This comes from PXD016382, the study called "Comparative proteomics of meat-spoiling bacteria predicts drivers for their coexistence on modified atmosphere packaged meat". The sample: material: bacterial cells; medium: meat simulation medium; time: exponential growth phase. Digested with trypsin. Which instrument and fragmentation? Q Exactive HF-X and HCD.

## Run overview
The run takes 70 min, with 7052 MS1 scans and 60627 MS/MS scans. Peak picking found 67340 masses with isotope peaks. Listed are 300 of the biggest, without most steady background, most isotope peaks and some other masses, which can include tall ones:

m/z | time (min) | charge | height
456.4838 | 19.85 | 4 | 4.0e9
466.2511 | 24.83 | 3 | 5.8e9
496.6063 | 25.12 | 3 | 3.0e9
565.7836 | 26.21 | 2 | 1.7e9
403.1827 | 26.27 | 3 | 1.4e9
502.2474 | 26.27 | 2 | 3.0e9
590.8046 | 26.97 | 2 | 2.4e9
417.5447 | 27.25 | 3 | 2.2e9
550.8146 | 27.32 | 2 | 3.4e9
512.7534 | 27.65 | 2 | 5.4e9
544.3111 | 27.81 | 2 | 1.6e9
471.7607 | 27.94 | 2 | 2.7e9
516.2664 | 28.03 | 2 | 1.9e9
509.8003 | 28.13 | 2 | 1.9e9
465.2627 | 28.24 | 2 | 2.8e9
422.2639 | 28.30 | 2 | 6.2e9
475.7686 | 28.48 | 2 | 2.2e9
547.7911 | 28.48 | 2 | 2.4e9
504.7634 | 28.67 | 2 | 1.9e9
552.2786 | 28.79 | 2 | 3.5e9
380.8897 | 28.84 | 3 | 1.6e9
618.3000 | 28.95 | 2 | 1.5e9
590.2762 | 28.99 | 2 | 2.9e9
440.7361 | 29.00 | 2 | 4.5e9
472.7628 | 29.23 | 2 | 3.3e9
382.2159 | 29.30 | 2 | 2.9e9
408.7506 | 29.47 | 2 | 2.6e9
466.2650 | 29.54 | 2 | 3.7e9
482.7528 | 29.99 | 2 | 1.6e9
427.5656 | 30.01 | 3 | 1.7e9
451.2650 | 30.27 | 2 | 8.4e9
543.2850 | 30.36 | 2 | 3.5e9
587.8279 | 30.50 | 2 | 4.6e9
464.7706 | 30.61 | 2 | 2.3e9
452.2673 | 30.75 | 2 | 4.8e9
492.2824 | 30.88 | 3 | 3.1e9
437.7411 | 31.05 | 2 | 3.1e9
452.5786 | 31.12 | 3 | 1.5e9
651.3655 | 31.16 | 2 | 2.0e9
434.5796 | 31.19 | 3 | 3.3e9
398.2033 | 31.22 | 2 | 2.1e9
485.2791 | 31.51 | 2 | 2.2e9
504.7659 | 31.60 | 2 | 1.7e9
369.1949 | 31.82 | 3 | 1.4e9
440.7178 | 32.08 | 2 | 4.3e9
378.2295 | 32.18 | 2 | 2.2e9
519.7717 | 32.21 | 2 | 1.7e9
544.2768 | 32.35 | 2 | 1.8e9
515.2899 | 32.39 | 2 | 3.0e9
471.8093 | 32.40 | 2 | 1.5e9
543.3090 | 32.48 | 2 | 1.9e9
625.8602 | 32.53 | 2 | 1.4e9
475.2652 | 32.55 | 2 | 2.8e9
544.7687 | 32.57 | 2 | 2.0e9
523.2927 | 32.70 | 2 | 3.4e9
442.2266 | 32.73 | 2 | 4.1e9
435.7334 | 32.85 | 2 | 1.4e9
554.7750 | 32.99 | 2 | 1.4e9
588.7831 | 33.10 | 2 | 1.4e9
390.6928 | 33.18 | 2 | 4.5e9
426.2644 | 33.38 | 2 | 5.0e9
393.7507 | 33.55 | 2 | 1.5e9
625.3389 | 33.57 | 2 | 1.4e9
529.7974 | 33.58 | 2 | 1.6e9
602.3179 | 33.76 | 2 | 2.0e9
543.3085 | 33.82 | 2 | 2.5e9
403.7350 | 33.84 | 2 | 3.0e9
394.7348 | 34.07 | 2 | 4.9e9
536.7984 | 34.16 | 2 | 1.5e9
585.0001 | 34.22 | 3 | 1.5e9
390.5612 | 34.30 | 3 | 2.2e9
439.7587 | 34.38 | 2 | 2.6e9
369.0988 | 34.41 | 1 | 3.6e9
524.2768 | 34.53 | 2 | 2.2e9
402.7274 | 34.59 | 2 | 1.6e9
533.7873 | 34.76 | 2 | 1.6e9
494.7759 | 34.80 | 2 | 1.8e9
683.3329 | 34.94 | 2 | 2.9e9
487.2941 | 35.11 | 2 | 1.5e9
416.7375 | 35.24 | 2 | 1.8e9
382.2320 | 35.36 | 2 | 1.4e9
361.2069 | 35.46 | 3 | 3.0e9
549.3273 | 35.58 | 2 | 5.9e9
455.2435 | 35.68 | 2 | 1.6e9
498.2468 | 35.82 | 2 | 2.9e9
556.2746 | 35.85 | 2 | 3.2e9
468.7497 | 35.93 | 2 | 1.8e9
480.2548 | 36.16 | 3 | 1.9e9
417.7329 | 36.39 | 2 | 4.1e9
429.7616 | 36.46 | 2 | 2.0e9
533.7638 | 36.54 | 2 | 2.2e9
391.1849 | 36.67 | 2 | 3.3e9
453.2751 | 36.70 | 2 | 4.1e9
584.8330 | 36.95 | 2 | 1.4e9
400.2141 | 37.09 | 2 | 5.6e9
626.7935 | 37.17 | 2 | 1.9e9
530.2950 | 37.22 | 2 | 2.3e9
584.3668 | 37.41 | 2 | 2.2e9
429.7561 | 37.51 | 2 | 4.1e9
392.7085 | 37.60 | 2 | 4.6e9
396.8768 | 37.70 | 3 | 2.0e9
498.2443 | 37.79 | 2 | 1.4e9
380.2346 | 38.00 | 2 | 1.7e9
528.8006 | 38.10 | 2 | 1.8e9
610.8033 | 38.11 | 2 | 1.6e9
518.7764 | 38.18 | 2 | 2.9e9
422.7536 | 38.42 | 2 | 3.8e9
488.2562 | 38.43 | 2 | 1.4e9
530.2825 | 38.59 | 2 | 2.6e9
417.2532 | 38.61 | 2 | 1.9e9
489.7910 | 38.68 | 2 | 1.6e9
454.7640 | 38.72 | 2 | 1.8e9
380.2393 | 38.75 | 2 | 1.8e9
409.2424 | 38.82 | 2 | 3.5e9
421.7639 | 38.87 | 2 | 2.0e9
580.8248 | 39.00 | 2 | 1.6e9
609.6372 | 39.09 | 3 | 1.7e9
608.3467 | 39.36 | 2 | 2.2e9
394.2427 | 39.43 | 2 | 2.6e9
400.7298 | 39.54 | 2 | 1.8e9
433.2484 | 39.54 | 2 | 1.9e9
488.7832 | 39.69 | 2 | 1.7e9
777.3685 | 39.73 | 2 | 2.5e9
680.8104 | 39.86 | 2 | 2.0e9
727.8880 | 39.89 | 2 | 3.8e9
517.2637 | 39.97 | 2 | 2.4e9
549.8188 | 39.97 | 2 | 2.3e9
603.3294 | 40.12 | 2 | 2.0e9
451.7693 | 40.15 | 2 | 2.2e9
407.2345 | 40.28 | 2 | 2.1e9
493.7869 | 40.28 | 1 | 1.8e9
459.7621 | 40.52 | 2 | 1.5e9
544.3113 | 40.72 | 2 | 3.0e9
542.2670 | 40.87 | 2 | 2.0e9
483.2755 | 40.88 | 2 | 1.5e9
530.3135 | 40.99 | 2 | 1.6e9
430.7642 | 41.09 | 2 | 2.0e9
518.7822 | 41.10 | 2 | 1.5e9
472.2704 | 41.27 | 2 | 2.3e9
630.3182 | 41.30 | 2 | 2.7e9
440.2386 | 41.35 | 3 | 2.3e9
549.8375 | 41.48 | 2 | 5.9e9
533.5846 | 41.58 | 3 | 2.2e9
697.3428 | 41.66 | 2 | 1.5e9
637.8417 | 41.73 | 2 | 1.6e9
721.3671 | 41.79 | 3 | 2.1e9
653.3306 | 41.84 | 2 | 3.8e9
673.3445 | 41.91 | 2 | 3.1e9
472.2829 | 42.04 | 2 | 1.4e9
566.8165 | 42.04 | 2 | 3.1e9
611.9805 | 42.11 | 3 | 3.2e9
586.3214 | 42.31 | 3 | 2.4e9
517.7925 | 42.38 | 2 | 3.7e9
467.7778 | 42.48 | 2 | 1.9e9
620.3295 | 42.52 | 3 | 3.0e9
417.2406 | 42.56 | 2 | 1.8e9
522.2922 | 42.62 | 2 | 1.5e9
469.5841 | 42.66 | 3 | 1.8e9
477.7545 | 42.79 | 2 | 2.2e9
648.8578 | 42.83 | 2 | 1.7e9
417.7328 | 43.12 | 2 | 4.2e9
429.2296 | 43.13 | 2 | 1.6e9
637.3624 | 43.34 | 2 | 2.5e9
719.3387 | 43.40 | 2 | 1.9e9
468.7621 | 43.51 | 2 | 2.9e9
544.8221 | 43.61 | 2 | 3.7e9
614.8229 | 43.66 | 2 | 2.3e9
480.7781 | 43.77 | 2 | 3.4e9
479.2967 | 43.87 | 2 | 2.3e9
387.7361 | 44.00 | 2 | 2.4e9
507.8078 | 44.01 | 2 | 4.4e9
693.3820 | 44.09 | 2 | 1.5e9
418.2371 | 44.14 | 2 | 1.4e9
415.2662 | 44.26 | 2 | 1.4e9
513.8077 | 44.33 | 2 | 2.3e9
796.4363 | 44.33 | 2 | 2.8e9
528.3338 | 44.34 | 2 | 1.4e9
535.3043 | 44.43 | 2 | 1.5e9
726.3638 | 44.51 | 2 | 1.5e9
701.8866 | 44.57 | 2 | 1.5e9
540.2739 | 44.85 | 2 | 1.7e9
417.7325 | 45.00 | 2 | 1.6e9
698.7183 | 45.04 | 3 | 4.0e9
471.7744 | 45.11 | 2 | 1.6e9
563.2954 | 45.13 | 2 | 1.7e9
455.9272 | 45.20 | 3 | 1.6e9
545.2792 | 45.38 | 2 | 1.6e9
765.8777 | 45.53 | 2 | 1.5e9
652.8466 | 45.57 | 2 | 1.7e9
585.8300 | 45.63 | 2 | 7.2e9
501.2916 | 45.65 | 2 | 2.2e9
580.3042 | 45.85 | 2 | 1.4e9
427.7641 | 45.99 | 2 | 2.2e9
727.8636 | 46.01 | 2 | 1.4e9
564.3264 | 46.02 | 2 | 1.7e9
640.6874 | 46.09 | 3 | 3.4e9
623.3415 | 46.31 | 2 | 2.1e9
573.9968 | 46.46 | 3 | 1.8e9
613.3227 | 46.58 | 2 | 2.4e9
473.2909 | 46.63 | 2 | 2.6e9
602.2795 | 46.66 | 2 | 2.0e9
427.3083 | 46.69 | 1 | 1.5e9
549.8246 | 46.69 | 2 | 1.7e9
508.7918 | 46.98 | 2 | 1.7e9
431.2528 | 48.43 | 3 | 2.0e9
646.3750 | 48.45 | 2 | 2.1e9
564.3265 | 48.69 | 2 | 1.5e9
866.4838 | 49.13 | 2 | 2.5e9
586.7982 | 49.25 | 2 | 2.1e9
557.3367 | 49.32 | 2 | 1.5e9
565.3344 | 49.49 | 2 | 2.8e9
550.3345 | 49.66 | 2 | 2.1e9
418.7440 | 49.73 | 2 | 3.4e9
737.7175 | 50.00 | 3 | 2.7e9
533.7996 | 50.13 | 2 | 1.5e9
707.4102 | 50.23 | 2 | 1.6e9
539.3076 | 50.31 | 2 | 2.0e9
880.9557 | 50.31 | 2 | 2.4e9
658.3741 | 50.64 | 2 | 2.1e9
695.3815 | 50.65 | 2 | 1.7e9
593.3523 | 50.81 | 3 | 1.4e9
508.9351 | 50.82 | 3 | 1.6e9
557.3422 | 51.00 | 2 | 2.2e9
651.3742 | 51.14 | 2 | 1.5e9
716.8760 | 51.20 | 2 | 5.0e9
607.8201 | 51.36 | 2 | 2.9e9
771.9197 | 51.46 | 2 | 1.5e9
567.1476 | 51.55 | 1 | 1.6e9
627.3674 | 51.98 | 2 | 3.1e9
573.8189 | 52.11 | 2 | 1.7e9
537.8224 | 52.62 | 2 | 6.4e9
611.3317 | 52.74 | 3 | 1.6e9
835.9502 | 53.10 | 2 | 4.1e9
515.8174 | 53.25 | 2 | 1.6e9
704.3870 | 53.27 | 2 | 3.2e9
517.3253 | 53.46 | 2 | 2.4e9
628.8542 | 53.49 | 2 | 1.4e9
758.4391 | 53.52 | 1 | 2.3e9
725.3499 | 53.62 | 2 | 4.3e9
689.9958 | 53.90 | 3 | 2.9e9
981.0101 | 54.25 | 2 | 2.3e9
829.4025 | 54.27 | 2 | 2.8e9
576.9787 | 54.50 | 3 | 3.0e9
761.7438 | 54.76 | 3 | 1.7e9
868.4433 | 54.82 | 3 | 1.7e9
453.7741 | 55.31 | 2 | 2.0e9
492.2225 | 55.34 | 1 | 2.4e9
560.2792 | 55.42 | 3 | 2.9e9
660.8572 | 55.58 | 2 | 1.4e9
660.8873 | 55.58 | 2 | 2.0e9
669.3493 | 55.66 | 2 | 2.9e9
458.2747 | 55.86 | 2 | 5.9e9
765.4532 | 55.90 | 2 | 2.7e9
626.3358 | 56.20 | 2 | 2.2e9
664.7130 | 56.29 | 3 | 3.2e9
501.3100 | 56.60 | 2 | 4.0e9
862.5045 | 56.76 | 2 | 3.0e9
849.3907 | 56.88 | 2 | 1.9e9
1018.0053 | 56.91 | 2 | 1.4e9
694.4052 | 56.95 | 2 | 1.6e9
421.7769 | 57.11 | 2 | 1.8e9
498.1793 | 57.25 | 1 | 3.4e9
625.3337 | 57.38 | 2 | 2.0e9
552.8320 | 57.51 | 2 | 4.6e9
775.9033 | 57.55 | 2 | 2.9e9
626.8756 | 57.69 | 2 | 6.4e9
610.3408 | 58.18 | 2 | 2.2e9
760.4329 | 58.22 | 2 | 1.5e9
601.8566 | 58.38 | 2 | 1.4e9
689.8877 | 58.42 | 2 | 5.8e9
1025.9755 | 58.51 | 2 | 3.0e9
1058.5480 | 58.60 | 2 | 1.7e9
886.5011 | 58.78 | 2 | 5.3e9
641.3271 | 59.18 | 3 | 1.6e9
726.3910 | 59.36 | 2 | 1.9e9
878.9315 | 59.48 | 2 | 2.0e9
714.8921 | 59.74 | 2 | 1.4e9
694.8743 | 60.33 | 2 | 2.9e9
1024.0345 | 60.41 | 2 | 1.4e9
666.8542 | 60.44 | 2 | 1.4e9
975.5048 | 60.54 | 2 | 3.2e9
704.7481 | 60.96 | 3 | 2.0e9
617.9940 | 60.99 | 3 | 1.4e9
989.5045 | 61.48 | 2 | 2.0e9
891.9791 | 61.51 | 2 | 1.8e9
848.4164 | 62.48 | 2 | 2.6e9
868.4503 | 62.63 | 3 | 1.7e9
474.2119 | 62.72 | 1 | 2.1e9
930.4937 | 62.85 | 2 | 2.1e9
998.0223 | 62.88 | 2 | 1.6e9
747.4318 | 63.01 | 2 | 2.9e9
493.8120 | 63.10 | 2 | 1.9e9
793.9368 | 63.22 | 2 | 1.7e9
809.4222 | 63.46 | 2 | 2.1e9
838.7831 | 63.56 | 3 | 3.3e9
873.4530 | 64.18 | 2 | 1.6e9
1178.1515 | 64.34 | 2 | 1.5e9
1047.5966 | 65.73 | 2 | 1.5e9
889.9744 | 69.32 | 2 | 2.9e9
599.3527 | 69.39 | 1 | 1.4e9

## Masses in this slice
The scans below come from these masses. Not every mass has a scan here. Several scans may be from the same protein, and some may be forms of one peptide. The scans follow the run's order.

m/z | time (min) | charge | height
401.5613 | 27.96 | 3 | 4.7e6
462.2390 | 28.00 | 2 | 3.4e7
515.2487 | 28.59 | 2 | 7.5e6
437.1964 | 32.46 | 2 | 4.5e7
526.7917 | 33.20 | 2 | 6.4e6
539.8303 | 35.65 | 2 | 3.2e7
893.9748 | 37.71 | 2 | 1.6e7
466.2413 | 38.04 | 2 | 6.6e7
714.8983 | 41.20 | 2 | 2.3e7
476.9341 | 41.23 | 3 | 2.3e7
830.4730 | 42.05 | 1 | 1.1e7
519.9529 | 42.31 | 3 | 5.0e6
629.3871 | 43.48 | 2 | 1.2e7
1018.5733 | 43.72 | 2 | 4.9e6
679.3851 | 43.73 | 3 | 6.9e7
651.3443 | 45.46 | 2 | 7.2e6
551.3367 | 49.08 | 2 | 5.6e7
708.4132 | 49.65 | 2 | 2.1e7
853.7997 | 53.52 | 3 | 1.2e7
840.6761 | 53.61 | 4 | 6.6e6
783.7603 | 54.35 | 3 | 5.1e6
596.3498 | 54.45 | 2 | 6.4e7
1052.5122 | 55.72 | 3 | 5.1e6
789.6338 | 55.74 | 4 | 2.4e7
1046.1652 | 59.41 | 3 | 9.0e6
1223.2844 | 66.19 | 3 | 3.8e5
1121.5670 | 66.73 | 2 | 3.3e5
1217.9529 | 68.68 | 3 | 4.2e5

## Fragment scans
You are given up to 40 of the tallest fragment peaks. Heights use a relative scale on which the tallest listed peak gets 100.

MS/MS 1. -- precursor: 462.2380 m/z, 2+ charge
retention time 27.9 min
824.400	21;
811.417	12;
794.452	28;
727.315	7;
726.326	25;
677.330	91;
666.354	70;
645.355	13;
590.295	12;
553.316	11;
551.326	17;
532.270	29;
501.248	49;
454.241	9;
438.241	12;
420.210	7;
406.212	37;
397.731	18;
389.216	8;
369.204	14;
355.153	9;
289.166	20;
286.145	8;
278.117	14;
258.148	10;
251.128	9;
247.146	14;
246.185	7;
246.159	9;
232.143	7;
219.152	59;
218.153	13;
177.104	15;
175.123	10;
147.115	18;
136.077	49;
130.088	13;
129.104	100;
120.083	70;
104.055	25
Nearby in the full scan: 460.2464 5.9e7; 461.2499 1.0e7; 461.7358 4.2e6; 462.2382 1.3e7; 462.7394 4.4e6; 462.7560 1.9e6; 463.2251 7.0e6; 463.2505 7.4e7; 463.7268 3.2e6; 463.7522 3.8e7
Match: VFSTNEAR
Match probability: 98%
From: tRNA (Adenosine(37)-N6)-threonylcarbamoyltransferase complex dimerization subunit type 1 TsaB (tsaB, A0AB35G1K6)
Fragment annotation:
677.33 y6
120.08 immonium F
219.15 a2
824.40 y7
247.15 b2
590.30 y5
175.12 y1
246.16 y2
Probable second peptide in the scan: GGYLYHGR, 2+, precursor 461.74. Ions: y2 232.14, b3 278.12, y3 369.20, y4 532.27, y5 645.36

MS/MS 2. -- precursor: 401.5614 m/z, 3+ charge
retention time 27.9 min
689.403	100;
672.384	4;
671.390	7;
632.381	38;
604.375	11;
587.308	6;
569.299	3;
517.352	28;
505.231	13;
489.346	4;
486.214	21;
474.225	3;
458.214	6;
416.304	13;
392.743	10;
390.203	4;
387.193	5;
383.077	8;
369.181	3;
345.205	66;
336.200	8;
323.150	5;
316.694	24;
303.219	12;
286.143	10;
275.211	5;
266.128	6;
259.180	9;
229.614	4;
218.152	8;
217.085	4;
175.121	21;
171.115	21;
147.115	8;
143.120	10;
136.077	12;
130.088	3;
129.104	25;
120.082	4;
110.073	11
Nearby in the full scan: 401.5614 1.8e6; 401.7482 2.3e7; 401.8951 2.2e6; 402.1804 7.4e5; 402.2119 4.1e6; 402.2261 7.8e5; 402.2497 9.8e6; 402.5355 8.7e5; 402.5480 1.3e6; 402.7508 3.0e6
Match: HQGYIDTIKK
Match probability: 99%
From: LacI family DNA-binding transcriptional regulator (KII88_04705, A0AB35FZ95)
Fragment annotation:
129.10 y1-H2O
486.21 b4
136.08 immonium Y
604.38 y5
110.07 immonium H
147.12 y1
266.13 b2
323.15 b3
275.21 y2
489.35 y4
130.09 y1-NH3

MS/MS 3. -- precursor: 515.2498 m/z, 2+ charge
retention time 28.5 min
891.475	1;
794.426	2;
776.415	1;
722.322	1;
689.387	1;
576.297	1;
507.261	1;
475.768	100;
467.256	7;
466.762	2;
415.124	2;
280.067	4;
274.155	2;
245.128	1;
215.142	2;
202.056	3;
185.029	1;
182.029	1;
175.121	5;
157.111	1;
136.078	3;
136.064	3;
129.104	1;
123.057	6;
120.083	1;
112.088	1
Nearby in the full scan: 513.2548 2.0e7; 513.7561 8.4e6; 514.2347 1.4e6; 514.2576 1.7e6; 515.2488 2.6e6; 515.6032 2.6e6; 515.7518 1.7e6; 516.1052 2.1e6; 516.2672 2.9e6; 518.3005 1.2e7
Match: YGFDSERR
Match probability: 35%
From: AAA family ATPase (KII88_06725, A0AB35FZT0), if the peptide is right
Fragment annotation:
175.12 y1
136.08 immonium Y
274.16 y4++
112.09 immonium R-NH3
120.08 immonium F

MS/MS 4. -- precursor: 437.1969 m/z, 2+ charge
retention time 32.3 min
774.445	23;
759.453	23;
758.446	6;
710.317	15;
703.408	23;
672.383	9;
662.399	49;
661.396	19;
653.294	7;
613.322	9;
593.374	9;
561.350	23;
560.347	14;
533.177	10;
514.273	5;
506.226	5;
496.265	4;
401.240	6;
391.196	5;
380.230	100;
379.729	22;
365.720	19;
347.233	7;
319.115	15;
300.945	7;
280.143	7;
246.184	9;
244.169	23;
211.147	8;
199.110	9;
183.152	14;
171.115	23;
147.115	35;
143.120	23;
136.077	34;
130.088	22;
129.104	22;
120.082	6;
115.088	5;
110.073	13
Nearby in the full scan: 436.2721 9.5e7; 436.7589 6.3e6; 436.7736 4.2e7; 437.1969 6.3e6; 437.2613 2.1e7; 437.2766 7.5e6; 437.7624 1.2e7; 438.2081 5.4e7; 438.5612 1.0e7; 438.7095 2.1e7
Match: YGFDSER
Match probability: 90%
From: AAA family ATPase (KII88_06725, A0AB35FZT0)
Fragment annotation:
136.08 immonium Y
710.32 y6
653.29 y5
120.08 immonium F
391.20 y3
506.23 y4

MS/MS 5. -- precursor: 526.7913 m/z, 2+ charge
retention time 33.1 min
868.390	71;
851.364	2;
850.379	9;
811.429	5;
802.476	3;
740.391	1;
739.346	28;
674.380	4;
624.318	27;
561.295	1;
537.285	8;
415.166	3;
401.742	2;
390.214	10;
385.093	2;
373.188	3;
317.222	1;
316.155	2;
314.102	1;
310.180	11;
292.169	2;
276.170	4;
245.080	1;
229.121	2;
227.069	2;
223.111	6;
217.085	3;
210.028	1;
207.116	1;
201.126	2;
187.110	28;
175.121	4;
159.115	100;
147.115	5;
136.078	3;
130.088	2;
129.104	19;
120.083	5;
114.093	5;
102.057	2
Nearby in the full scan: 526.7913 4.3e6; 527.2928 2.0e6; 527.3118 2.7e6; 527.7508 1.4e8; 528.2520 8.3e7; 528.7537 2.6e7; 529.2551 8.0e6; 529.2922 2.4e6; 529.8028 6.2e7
Match: SYKLEDVAK
Match probability: 90%
From: LacI family DNA-binding transcriptional regulator (KII88_04705, A0AB35FZ95)
Fragment annotation:
129.10 y1-H2O
223.11 a2
147.12 y1
674.38 y6
136.08 immonium Y
802.48 y7
401.74 y7++
102.06 immonium E
130.09 y1-NH3
201.13 y2-NH3
561.30 y5
317.22 y3
Probable second peptide in the scan: SVEDSFNTR, 2+, precursor 527.75. Ions: y1 175.12, b2 187.11, y2 276.17, b3 316.16, y3 390.21, y4 537.29, y5 624.32, y6 739.35, y7 868.39

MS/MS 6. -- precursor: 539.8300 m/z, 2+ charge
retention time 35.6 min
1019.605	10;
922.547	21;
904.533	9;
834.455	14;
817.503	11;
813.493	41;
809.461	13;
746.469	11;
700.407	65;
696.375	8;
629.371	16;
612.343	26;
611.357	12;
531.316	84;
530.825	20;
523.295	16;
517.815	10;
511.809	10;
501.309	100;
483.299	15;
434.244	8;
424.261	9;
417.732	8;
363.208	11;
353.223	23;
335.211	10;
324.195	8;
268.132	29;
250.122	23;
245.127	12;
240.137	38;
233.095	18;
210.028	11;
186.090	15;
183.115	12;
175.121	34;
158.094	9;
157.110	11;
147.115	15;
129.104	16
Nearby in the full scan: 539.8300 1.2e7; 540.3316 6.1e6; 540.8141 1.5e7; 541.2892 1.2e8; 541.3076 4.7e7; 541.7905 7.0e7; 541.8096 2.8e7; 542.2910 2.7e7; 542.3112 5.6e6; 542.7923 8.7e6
Match: RLLYTVASR
Match probability: 99%
From: AAA family ATPase (KII88_06725, A0AB35FZT0)
Fragment annotation:
531.32 precursor-NH3++
175.12 y1
922.55 y8
530.83 precursor-H2O++
809.46 y7
245.13 y2-NH3
817.50 b7
157.11 y1-H2O
746.47 b6
904.53 b8
158.09 y1-NH3
696.38 y6

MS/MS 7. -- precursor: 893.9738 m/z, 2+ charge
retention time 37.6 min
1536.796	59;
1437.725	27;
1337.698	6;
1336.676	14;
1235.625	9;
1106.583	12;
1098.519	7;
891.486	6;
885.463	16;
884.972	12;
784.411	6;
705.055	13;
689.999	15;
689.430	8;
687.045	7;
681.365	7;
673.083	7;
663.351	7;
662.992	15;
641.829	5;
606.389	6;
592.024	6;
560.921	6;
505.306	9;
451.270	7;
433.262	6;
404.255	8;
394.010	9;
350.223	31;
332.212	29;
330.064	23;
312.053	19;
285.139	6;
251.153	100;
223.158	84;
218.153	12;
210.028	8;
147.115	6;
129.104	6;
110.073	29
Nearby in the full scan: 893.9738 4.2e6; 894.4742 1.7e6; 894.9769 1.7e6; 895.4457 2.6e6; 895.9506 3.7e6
Match: HIVTTENTSDLATSVAK
Match probability: 99%
From: Beta-ketoacyl-[acyl-carrier-protein] synthase III (fabH, A0AB35FXL7)
Fragment annotation:
251.15 b2
223.16 a2
1536.80 y15
350.22 b3
110.07 immonium H
332.21 b3-H2O
1437.73 y14
885.46 precursor-NH3++
1336.68 y13
218.15 y2
1106.58 y11
884.97 precursor-H2O++
1235.63 y12
505.31 y5
689.43 y7
404.26 y4
451.27 b4
681.37 b6
1098.52 b10
663.35 b6-H2O
147.12 y1
129.10 y1-H2O
891.49 y9
433.26 b4-H2O
641.83 b12++

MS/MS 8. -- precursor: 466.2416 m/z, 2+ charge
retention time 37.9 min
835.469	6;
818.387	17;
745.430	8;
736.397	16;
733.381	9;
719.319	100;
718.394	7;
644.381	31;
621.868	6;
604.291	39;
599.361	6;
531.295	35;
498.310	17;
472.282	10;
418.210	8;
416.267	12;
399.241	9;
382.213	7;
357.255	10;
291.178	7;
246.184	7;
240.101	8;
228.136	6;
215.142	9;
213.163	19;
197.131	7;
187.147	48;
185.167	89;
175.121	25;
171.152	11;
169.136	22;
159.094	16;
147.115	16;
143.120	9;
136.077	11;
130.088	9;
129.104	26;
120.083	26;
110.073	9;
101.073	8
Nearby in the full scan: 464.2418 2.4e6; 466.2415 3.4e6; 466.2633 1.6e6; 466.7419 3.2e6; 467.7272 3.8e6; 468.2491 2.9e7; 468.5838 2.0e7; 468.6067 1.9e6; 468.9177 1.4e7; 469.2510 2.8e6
Match: LVDWQDR
Match probability: 99%
From: Beta-ketoacyl-[acyl-carrier-protein] synthase III (fabH, A0AB35FXL7)
Fragment annotation:
719.32 y5
185.17 a2
604.29 y4
175.12 y1
213.16 b2
818.39 y6
159.09 immonium W
418.21 y3
101.07 immonium Q

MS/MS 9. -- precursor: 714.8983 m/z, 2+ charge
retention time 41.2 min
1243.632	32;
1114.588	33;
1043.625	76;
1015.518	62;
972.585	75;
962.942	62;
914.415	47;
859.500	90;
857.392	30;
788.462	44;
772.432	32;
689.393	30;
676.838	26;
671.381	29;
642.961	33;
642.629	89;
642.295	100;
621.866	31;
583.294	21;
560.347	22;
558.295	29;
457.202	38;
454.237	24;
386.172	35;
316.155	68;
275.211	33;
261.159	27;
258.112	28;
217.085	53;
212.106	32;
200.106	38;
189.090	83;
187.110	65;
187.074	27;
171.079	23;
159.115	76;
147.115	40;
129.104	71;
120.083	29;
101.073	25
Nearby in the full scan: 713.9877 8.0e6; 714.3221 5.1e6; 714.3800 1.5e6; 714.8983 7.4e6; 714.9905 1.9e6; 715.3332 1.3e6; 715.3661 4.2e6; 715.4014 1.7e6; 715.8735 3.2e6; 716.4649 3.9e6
Match: ADAQALAVELGDKK
Match probability: 99%
From: AAA family ATPase (KII88_06725, A0AB35FZT0)
Fragment annotation:
859.50 y8
1043.63 y10
972.59 y9
129.10 y1-H2O
788.46 y7
147.12 y1
386.17 b4
275.21 y2
621.87 y12++
689.39 y6
671.38 y6-H2O
258.11 b3
187.07 b2
101.07 immonium Q
560.35 y5

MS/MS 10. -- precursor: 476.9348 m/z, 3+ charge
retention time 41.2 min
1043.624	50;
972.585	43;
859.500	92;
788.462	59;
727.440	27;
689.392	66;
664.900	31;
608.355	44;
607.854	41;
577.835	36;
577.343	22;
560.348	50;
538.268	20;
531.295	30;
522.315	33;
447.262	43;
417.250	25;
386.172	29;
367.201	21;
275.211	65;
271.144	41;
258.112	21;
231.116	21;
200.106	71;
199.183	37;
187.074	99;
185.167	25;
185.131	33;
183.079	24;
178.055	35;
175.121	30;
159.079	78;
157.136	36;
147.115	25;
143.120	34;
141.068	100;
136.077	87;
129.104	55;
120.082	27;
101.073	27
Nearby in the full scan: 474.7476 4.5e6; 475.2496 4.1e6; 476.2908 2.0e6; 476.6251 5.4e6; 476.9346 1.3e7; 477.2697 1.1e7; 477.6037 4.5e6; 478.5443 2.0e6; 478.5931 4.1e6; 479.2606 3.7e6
Same neutral mass as scan 9, in a different charge state and at about the same time. The peaks in common include scan 9's y1, y2, y5, y6, y7, y8, y9 and y10.
Match: ADAQALAVELGDKK
Match probability: 99%
From: AAA family ATPase (KII88_06725, A0AB35FZT0)
Fragment annotation:
187.07 b2
859.50 y8
159.08 a2
200.11 internal-AQ
689.39 y6
275.21 y2
788.46 y7
129.10 y1-H2O
560.35 y5
1043.62 y10
447.26 y4
972.59 y9
271.14 internal-AQA
577.84 y11-NH3++
157.14 internal-AL-CO
522.32 y10++
185.13 internal-AL
386.17 b4
101.07 immonium Q
147.12 y1
577.34 y11-H2O++
258.11 b3

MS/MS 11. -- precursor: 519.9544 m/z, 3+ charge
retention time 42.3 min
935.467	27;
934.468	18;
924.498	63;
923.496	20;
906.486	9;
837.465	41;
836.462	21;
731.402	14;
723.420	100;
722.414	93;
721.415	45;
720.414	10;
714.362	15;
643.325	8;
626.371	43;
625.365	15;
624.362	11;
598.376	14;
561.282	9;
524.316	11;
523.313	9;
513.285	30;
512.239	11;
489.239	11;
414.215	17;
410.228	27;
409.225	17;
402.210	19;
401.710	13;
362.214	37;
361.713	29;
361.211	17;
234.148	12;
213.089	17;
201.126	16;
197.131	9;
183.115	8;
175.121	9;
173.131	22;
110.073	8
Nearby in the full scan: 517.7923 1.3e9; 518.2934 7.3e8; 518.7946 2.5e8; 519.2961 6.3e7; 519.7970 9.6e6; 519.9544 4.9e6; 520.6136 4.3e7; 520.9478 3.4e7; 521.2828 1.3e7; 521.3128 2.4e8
Match: TRADAQALAVELGDK
Match probability: 90%
From: AAA family ATPase (KII88_06725, A0AB35FZT0)
Fragment annotation:
513.29 y10-H2O++
714.36 b7
731.40 y7
643.33 b6

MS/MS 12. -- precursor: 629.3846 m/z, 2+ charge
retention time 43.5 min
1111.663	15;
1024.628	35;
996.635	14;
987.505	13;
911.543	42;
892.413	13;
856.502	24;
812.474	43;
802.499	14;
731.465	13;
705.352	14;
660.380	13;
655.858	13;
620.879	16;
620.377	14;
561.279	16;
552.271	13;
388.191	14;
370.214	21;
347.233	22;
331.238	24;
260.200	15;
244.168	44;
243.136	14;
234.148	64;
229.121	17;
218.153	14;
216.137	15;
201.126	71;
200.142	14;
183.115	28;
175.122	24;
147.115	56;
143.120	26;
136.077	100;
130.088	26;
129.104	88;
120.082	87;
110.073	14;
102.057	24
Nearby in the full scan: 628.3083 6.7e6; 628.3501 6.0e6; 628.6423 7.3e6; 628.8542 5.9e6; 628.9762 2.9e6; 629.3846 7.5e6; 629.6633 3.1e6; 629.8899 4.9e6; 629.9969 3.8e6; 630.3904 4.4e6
Match: RGLVIGSEVLSK
Match probability: 70%
From: Beta-ketoacyl-[acyl-carrier-protein] synthase III (fabH, A0AB35FXL7), if the peptide is right
Fragment annotation:
129.10 y1-H2O
234.15 y2
147.12 y1
812.47 b8
911.54 b9
1024.63 b10
130.09 y1-NH3
102.06 immonium E
347.23 y3
620.88 precursor-NH3++
216.14 y2-H2O
1111.66 b11
996.64 a10
620.38 precursor-H2O++

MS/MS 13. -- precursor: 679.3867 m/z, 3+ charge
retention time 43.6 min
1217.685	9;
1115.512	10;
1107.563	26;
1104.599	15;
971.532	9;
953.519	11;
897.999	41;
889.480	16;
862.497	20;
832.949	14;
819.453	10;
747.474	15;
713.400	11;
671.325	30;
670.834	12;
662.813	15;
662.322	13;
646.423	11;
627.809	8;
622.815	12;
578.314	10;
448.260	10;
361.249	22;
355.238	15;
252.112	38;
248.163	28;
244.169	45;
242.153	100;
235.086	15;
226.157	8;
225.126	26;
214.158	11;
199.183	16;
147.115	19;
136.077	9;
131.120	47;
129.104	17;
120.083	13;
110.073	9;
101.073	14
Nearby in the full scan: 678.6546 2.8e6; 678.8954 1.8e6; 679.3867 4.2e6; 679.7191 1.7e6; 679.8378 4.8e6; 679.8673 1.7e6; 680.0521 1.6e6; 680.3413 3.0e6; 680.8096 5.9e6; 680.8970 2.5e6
Match: LQIQQHALNQDTTAIITK
Match probability: 50%
Other contenders: LQIQQHAINQDTTAIITK [50%]
The sequence fits with Ile and with Leu.
From: AAA family ATPase (KII88_06725, A0AB35FZT0)
Fragment annotation, taking the likeliest candidate:
242.15 b2
898.00 y16++
248.16 y2
225.13 b2-NH3
361.25 y3
862.50 y8
147.12 y1
129.10 y1-H2O
889.48 y16-NH3++
355.24 b3
747.47 y7
1104.60 y10
101.07 immonium Q
832.95 y15-NH3++
214.16 a2
713.40 y13++
646.42 y6
953.52 y17-NH3++
819.45 b7
1217.69 y11
110.07 immonium H

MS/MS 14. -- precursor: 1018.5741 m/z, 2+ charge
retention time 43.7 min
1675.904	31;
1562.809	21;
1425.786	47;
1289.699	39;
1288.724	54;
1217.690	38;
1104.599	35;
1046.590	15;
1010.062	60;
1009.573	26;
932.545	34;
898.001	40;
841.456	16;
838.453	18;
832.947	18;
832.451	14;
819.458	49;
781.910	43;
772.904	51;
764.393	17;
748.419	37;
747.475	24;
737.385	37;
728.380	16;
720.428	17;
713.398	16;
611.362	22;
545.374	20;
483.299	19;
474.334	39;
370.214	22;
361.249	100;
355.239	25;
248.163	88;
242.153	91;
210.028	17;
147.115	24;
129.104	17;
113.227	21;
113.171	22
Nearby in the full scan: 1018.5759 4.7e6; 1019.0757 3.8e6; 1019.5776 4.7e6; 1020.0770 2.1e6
Match: LQIQQHALNQDTTAIITK
Match probability: 50%
Other contenders: LQIQQHAINQDTTAIITK [50%]
The sequence fits with Ile and with Leu.
From: AAA family ATPase (KII88_06725, A0AB35FZT0)
Fragment annotation, taking the likeliest candidate:
361.25 y3
242.15 b2
248.16 y2
1010.06 precursor-NH3++
1288.72 y12
772.90 b14-H2O++
819.46 b7
1425.79 y13
781.91 b14++
898.00 y16++
474.33 y4
1217.69 y11
748.42 b6
737.39 b13-H2O++
1104.60 y10
932.55 b8
1675.90 b15
1009.57 precursor-H2O++
355.24 b3
747.48 y7
147.12 y1
370.21 internal-QIQ
611.36 b5
1562.81 b14
545.37 y5
483.30 b4
832.95 y15-NH3++
838.45 b15++
129.10 y1-H2O
720.43 a6
841.46 y15++
713.40 y13++
1046.59 b9
832.45 y15-H2O++

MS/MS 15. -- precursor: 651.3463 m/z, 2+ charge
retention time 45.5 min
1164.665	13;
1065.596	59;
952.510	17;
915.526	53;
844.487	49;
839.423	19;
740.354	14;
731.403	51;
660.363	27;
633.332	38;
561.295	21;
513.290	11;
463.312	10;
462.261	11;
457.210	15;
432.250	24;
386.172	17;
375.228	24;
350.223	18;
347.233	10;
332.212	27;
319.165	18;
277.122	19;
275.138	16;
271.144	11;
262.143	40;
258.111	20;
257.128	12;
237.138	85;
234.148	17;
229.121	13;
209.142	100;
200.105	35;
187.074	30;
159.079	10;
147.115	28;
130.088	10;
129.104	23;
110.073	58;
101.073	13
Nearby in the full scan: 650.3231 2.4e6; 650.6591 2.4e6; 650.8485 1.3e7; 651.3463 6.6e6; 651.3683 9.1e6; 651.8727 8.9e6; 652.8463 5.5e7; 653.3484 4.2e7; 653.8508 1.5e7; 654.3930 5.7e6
Match: ADAQALAVELGDK picked at isotope +1
Match probability: 90%
From: AAA family ATPase (KII88_06725, A0AB35FZT0)
Fragment annotation:
915.53 y9
731.40 y7
844.49 y8
262.14 y2
187.07 b2
147.12 y1
660.36 y6
432.25 y4
129.10 y1-H2O
561.30 y5
258.11 b3
319.17 y3
386.17 b4
457.21 b5
101.07 immonium Q
271.14 internal-AQA
513.29 y10-H2O++
130.09 y1-NH3
159.08 a2

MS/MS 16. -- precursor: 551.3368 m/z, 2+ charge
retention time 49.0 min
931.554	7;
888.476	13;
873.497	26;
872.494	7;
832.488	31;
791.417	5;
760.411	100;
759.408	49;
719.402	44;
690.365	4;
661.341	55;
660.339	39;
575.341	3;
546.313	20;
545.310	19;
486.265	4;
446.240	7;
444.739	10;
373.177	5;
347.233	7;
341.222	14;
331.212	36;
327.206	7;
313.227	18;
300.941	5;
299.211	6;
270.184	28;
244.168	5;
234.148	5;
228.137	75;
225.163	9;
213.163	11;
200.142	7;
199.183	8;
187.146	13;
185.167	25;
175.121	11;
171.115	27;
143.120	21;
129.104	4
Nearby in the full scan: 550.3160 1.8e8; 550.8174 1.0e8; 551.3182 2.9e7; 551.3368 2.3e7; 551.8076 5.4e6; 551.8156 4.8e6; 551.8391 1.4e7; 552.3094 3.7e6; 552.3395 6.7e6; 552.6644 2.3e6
Match: GLVIGSEVLSK
Match probability: 99%
From: Beta-ketoacyl-[acyl-carrier-protein] synthase III (fabH, A0AB35FXL7)
Fragment annotation:
719.40 y7
832.49 y8
270.18 b3
171.12 b2
143.12 a2
347.23 y3
931.55 y9
234.15 y2
373.18 internal-GSEV
129.10 y1-H2O
575.34 y5

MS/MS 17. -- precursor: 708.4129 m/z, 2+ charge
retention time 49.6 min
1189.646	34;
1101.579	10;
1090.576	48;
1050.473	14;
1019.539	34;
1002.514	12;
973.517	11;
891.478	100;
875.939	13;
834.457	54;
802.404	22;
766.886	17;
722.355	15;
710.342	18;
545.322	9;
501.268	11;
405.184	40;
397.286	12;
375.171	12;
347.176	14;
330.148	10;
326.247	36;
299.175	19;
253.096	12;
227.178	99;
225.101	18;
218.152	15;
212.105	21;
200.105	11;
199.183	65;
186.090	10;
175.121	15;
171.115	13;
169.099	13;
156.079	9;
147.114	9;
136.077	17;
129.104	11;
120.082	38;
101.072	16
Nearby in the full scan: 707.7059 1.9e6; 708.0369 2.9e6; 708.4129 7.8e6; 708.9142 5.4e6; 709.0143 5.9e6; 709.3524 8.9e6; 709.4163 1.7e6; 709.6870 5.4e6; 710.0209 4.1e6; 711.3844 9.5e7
Match: IIVAQGPGSFTGLR
Match probability: 90%
From: tRNA (Adenosine(37)-N6)-threonylcarbamoyltransferase complex dimerization subunit type 1 TsaB (tsaB, A0AB35G1K6)
Fragment annotation:
891.48 y9
227.18 b2
199.18 a2
834.46 y8
1090.58 y11
120.08 immonium F
326.25 b3
1019.54 y10
1189.65 y12
212.11 internal-GPG
299.18 internal-VAQ
101.07 immonium Q
175.12 y1
171.12 internal-VA
1002.51 y10-NH3
397.29 b4
501.27 y10-H2O++
200.11 internal-AQ
186.09 internal-QG

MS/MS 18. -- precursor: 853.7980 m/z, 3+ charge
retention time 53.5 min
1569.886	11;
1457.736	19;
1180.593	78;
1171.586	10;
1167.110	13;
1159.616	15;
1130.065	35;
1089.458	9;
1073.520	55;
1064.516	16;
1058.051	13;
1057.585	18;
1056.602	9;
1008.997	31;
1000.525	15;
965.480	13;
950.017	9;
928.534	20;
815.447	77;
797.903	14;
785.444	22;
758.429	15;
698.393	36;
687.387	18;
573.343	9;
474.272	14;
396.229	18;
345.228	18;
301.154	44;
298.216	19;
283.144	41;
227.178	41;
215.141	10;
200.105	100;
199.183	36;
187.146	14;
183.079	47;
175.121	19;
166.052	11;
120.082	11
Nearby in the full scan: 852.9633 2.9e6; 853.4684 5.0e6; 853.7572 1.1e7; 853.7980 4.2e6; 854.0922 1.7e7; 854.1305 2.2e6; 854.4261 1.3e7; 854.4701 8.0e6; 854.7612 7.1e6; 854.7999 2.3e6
Match: ILAFDTSNQPLTVSLAEDNQVKR
Match probability: 90%
From: tRNA (Adenosine(37)-N6)-threonylcarbamoyltransferase complex dimerization subunit type 1 TsaB (tsaB, A0AB35G1K6)
Fragment annotation:
227.18 b2
199.18 a2
785.44 y14++
175.12 y1
298.22 b3
1000.53 y18++
1159.62 y10
1167.11 y21++
1058.05 y19++
1569.89 y14
120.08 immonium F
950.02 y17++

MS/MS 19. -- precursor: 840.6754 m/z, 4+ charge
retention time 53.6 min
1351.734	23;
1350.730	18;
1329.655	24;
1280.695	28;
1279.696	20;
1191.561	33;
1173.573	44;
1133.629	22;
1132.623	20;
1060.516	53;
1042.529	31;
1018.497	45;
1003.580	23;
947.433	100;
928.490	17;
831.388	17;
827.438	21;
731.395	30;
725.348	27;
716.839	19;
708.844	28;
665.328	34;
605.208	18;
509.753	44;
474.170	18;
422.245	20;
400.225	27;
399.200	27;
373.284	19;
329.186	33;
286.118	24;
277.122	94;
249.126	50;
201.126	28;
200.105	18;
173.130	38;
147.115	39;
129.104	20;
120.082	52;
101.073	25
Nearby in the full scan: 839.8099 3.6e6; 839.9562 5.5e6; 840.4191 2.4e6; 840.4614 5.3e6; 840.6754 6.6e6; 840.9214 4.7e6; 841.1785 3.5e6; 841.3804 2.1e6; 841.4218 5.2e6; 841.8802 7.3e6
Match: GDNLVAGQFANKNPFAGEISPVDPYFHQNGR
Match probability: 60%
From: Beta-ketoacyl-[acyl-carrier-protein] synthase III (fabH, A0AB35FXL7), if the peptide is right
Fragment annotation:
120.08 immonium F
1018.50 y8
509.75 y8++
665.33 b13++
708.84 y12++
101.07 immonium Q
1329.66 b13
Probable second peptide in the scan: TVQAFESTEEAIIIK, 2+, precursor 839.96. Ions: y1 147.12, b2 201.13, b3 329.19, y3 373.28, b4 400.23, y9 1003.58, y10 1132.62, y11 1279.70, y12 1350.73

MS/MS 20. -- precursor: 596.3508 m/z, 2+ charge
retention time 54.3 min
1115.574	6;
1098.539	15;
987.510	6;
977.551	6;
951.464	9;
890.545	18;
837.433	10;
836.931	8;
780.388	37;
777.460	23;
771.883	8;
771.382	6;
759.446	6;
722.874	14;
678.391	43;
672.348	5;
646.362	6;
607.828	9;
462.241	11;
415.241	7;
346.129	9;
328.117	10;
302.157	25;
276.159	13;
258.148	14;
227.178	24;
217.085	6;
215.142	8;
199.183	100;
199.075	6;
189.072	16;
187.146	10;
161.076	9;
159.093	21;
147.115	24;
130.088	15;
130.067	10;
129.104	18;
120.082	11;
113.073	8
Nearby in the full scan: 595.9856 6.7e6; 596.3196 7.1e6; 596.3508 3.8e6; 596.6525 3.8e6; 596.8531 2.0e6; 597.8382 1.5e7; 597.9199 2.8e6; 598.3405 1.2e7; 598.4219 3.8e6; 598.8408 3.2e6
Match: GMIIVPSYLAK
Match probability: 99%
From: AAA family ATPase (KII88_06725, A0AB35FZT0)
Fragment annotation:
678.39 y6
302.16 b3
147.12 y1
777.46 y7
129.10 y1-H2O
890.55 y8
189.07 b2
130.09 y1-NH3
161.08 a2
415.24 b4
759.45 y7-H2O

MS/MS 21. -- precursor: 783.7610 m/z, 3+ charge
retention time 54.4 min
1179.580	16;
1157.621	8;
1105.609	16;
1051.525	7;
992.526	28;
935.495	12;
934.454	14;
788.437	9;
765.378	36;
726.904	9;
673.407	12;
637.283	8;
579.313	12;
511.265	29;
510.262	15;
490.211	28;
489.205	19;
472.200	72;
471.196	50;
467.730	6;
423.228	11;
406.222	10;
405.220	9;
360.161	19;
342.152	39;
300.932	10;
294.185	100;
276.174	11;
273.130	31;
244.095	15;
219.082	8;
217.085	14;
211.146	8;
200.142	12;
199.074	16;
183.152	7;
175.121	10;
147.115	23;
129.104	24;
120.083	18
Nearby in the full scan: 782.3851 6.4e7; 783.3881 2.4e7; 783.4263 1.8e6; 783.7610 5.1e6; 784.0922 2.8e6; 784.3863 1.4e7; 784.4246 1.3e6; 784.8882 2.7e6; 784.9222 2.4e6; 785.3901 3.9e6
Match: KYTNANNQPLVIGFDGTNLIR picked at isotope +1
Match probability: 90%
From: LacI family DNA-binding transcriptional regulator (KII88_04705, A0AB35FZ95)
Fragment annotation:
992.53 y9
120.08 immonium F
1105.61 y10
934.45 b8
673.41 y6
935.50 y8
175.12 y1
788.44 y7
467.73 b8++

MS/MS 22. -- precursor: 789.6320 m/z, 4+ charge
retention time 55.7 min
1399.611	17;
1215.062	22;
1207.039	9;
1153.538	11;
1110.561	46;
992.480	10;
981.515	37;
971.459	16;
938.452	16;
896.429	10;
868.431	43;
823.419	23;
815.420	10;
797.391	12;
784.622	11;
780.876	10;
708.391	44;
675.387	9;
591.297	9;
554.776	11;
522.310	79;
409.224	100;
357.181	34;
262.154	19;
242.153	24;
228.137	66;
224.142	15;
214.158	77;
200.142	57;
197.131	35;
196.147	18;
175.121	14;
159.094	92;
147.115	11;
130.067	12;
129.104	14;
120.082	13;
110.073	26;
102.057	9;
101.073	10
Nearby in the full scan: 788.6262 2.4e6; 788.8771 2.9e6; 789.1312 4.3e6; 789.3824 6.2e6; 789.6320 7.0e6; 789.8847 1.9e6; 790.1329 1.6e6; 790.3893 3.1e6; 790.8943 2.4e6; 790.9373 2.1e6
Match: QLPEHQVTNQELSHIMDTNDDWIFSR picked at isotope +2
Match probability: 50%
Other contenders: QLPEHQVTN[Deamidated]QELSHIMDTNDDWIFSR picked at isotope +1 [25%]; QLPEHQ[Deamidated]VTNQELSHIMDTNDDWIFSR picked at isotope +1 [5%]; QLPEHQVTNQ[Deamidated]ELSHIMDTNDDWIFSR picked at isotope +1 [5%]
The extra dalton could be deamidation or an isotope peak.
From: Beta-ketoacyl-[acyl-carrier-protein] synthase III (fabH, A0AB35FXL7)
Fragment annotation, taking the likeliest candidate:
409.22 y3
159.09 immonium W
522.31 y4
214.16 a2
228.14 internal-QV
200.14 internal-QV-CO
708.39 y5
110.07 immonium H
242.15 b2
823.42 y6
1215.06 b21-NH3++
262.15 y2
1399.61 y11
971.46 y24+++
938.45 y7
224.14 b2-H2O
175.12 y1
120.08 immonium F
784.62 precursor-H2O++++
1153.54 y9
101.07 a1
815.42 b7-NH3
992.48 b17-NH3++
591.30 internal-PEHQV
102.06 immonium E

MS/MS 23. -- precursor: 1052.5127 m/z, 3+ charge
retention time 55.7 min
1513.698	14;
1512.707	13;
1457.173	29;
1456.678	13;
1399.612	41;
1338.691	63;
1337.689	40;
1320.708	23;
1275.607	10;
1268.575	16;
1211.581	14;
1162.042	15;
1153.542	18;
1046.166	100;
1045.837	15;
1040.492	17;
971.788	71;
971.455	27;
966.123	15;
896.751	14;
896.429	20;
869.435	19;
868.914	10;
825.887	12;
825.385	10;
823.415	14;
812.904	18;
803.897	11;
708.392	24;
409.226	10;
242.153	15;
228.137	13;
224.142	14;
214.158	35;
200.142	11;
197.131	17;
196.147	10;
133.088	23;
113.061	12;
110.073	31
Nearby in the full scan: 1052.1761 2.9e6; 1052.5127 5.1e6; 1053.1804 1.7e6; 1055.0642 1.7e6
Match: QLPEHQVTN[Deamidated]QELSHIMDTNDDWIFSR picked at isotope +1
Match probability: 50%
Other contenders: QLPEHQVTNQELSHIMDTNDDWIFSR picked at isotope +2 [20%]; QLPEHQVTNQ[Deamidated]ELSHIMDTNDDWIFSR picked at isotope +1 [15%]
The extra dalton could be deamidation or an isotope peak.
From: Beta-ketoacyl-[acyl-carrier-protein] synthase III (fabH, A0AB35FXL7)
Fragment annotation, taking the likeliest candidate:
1046.17 precursor-H2O+++
971.79 y24+++
1399.61 y11
214.16 a2
110.07 immonium H
1457.17 y24++
708.39 y5
869.44 b15-H2O++
812.90 b14-H2O++
1153.54 y9
1268.58 y10
1162.04 y19++
242.15 b2
224.14 b2-H2O
1211.58 y20++
1513.70 y25++
823.42 y6
1512.71 y12
228.14 internal-QV
825.89 y13++ isotope
200.14 internal-QV-CO
1275.61 y21++
825.39 y13++
409.23 y3
868.91 y14++

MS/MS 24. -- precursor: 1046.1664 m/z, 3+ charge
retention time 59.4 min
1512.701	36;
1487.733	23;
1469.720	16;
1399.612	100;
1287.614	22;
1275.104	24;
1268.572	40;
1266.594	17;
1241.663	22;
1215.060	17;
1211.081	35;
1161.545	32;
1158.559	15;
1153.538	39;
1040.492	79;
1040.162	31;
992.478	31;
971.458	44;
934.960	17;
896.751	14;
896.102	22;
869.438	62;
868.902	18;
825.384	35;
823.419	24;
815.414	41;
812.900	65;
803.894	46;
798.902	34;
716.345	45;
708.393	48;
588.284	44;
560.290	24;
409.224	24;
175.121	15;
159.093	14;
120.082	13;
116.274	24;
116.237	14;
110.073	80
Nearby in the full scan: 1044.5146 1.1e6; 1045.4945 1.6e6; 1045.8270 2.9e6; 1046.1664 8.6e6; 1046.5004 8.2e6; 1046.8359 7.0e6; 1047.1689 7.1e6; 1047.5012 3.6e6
Match: [Gln->pyro-Glu]-QLPEHQVTNQELSHIMDTNDDWIFSR
Match probability: 99%
From: Beta-ketoacyl-[acyl-carrier-protein] synthase III (fabH, A0AB35FXL7)
Fragment annotation:
1399.61 y11
110.07 immonium H
1040.49 precursor-NH3+++
812.90 b14++
869.44 b15++
708.39 y5
803.89 b14-H2O++
716.35 b6
588.28 b5
971.46 y24+++
815.41 b7
1268.57 y10
1153.54 y9
1512.70 y12
825.38 y13++
1211.08 y20++
1161.55 y19++
992.48 b17++
1040.16 precursor-H2O+++
823.42 y6
409.22 y3
1275.10 y21++
560.29 a5
1487.73 b13
1287.61 b11
868.90 y14++
1215.06 b21++
934.96 b16++
1266.59 y21-NH3++
1469.72 b13-H2O
1158.56 b10
175.12 y1
159.09 immonium W
120.08 immonium F

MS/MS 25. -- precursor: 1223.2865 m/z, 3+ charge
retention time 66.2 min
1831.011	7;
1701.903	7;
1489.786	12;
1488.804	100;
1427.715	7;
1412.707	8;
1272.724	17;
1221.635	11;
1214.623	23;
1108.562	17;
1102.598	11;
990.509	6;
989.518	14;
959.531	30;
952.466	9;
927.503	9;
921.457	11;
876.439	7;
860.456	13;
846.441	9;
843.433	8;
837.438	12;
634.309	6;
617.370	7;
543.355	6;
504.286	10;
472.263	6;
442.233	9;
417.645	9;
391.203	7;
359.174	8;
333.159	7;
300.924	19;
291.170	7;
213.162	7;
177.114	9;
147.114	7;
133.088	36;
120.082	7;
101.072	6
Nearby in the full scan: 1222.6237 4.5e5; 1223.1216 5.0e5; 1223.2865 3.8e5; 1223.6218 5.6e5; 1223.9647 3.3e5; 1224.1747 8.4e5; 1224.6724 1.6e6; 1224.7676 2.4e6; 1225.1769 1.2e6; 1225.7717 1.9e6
Match: FGQPTDKFPTNM[Oxidation]AQNGNTSAASIGLLLDELVESGK picked at isotope +1
Match probability: 60%
Other contenders: FGQPTDKFPTNM[Oxidation]AQN[Deamidated]GNTSAASIGLLLDELVESGK [20%]
The extra dalton could be deamidation or an isotope peak.
From: Beta-ketoacyl-[acyl-carrier-protein] synthase III (fabH, A0AB35FXL7), if the peptide is right
Fragment annotation, taking the likeliest candidate:
1272.72 y12
1108.56 y22++
989.52 y9
921.46 b8
1102.60 y10
442.23 internal-PTDK
391.20 internal-DKF
333.16 b3
1701.90 y17
147.11 y1
291.17 y3
120.08 immonium F
876.44 y8
101.07 immonium Q

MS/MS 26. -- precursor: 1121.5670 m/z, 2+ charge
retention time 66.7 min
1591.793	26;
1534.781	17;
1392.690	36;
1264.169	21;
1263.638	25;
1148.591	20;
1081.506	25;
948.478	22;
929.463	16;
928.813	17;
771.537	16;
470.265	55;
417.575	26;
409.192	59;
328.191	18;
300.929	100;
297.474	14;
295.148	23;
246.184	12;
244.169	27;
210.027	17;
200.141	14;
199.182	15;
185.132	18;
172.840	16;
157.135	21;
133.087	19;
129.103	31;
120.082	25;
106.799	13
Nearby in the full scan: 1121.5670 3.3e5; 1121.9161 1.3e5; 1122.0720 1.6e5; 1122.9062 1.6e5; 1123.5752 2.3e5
Match: TSEIQFNKVTVDGKQM[Oxidation]DQR picked at isotope +2
Match probability: 55%
From: D-alanyl-D-alanine carboxypeptidase (C122C_1506, A0ABM9V6T6), if the peptide is right
Fragment annotation:
120.08 immonium F
948.48 b8
1148.59 b10
1534.78 y13

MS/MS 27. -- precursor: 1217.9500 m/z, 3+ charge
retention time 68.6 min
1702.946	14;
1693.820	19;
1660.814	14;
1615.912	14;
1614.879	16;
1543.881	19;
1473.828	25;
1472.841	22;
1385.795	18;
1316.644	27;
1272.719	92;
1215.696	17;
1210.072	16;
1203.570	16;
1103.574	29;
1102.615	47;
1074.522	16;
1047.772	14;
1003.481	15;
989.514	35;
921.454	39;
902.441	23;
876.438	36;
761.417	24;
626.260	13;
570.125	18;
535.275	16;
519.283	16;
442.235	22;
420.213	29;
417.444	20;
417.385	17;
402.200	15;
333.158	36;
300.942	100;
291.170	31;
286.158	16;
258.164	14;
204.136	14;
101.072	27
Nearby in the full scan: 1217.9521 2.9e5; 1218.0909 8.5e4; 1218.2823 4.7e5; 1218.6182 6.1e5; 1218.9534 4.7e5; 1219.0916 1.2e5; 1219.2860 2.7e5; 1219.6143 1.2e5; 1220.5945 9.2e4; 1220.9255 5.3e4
Match: FGQPTDKFPTNMAQN[Deamidated]GNTSAASIGLLLDELVESGK
Match probability: 60%
Other contenders: FGQPTDKFPTNMAQNGN[Deamidated]TSAASIGLLLDELVESGK [10%]; FGQPTDKFPTN[Deamidated]MAQNGNTSAASIGLLLDELVESGK [10%]; FGQPTDKFPTNMAQNGNTSAASIGLLLDELVESGK picked at isotope +1 [5%]
The extra dalton could be deamidation or an isotope peak.
From: Beta-ketoacyl-[acyl-carrier-protein] synthase III (fabH, A0AB35FXL7)
Fragment annotation, taking the likeliest candidate:
1272.72 y12
1102.62 y10
921.45 b8
876.44 y8
333.16 b3
989.51 y9
291.17 y3
420.21 y4
101.07 immonium Q
761.42 y7
442.24 internal-PTDK
1472.84 y14
1543.88 y15
1385.80 y13
1215.70 y11
519.28 y5
1210.07 b24-H2O++
402.20 y4-H2O
204.14 y2

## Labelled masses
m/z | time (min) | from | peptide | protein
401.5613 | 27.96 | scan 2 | HQGYIDTIKK | LacI family DNA-binding transcriptional regulator (A0AB35FZ95)
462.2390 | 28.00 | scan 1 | VFSTNEAR | tsaB
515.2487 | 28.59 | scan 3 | YGFDSERR (only a guess) | AAA family ATPase (A0AB35FZT0), if the peptide is right
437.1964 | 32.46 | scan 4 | YGFDSER | AAA family ATPase (A0AB35FZT0)
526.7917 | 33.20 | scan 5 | SYKLEDVAK | LacI family DNA-binding transcriptional regulator (A0AB35FZ95)
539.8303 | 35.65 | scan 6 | RLLYTVASR | AAA family ATPase (A0AB35FZT0)
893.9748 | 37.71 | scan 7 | HIVTTENTSDLATSVAK | fabH
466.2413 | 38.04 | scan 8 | LVDWQDR | fabH
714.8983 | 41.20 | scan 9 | ADAQALAVELGDKK | AAA family ATPase (A0AB35FZT0)
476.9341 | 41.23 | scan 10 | ADAQALAVELGDKK | AAA family ATPase (A0AB35FZT0)
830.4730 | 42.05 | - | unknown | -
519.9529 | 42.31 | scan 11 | TRADAQALAVELGDK | AAA family ATPase (A0AB35FZT0)
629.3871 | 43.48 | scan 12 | RGLVIGSEVLSK (uncertain) | fabH, if the peptide is right
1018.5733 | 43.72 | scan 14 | LQIQQHALNQDTTAIITK (I or L uncertain) | AAA family ATPase (A0AB35FZT0)
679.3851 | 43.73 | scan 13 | LQIQQHALNQDTTAIITK (I or L uncertain) | AAA family ATPase (A0AB35FZT0)
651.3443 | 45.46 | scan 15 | ADAQALAVELGDK picked at isotope +1 | AAA family ATPase (A0AB35FZT0)
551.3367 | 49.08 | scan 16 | GLVIGSEVLSK | fabH
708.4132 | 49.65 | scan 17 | IIVAQGPGSFTGLR | tsaB
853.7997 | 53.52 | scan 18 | ILAFDTSNQPLTVSLAEDNQVKR | tsaB
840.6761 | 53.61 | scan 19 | GDNLVAGQFANKNPFAGEISPVDPYFHQNGR (uncertain) | fabH, if the peptide is right
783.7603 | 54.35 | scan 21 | KYTNANNQPLVIGFDGTNLIR picked at isotope +1 | LacI family DNA-binding transcriptional regulator (A0AB35FZ95)
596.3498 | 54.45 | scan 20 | GMIIVPSYLAK | AAA family ATPase (A0AB35FZT0)
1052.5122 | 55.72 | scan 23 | QLPEHQVTN[Deamidated]QELSHIMDTNDDWIFSR picked at isotope +1 (uncertain) | fabH
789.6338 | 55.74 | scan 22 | QLPEHQVTNQELSHIMDTNDDWIFSR picked at isotope +2 (uncertain) | fabH
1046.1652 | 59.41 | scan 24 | [Gln->pyro-Glu]-QLPEHQVTNQELSHIMDTNDDWIFSR | fabH
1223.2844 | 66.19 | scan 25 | FGQPTDKFPTNM[Oxidation]AQNGNTSAASIGLLLDELVESGK picked at isotope +1 (uncertain) | fabH, if the peptide is right
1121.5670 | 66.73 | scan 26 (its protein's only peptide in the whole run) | TSEIQFNKVTVDGKQM[Oxidation]DQR picked at isotope +2 (uncertain) | D-alanyl-D-alanine carboxypeptidase (A0ABM9V6T6), if the peptide is right (rests on one peptide)
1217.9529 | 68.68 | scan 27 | FGQPTDKFPTNMAQN[Deamidated]GNTSAASIGLLLDELVESGK (uncertain) | fabH

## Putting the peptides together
- Scans 1, 17 and 18: 3 peptides of tRNA (Adenosine(37)-N6)-threonylcarbamoyltransferase complex dimerization subunit type 1 TsaB (tsaB, A0AB35G1K6). These scans cover residues 3-33 and 60-73 of its 236 residues.
- Scans 2, 5 and 21: 3 peptides of LacI family DNA-binding transcriptional regulator (KII88_04705, A0AB35FZ95). These scans cover residues 2-10, 194-203 and 257-277 of its 327 residues.
- Scans 4, 6, 9, 10, 11, 13, 14, 15 and 20: 7 peptides of AAA family ATPase (KII88_06725, A0AB35FZT0). These scans cover residues 670-703, 717-727 and 744-759 of its 789 residues. Scan 3 may belong here too.
- Scans 7, 8, 16, 22, 23, 24 and 27: 5 peptides of Beta-ketoacyl-[acyl-carrier-protein] synthase III (fabH, A0AB35FXL7). These scans cover residues 12-37, 44-60, 133-150 and 264-298 of its 323 residues. Scans 12, 19 and 25 may belong here too.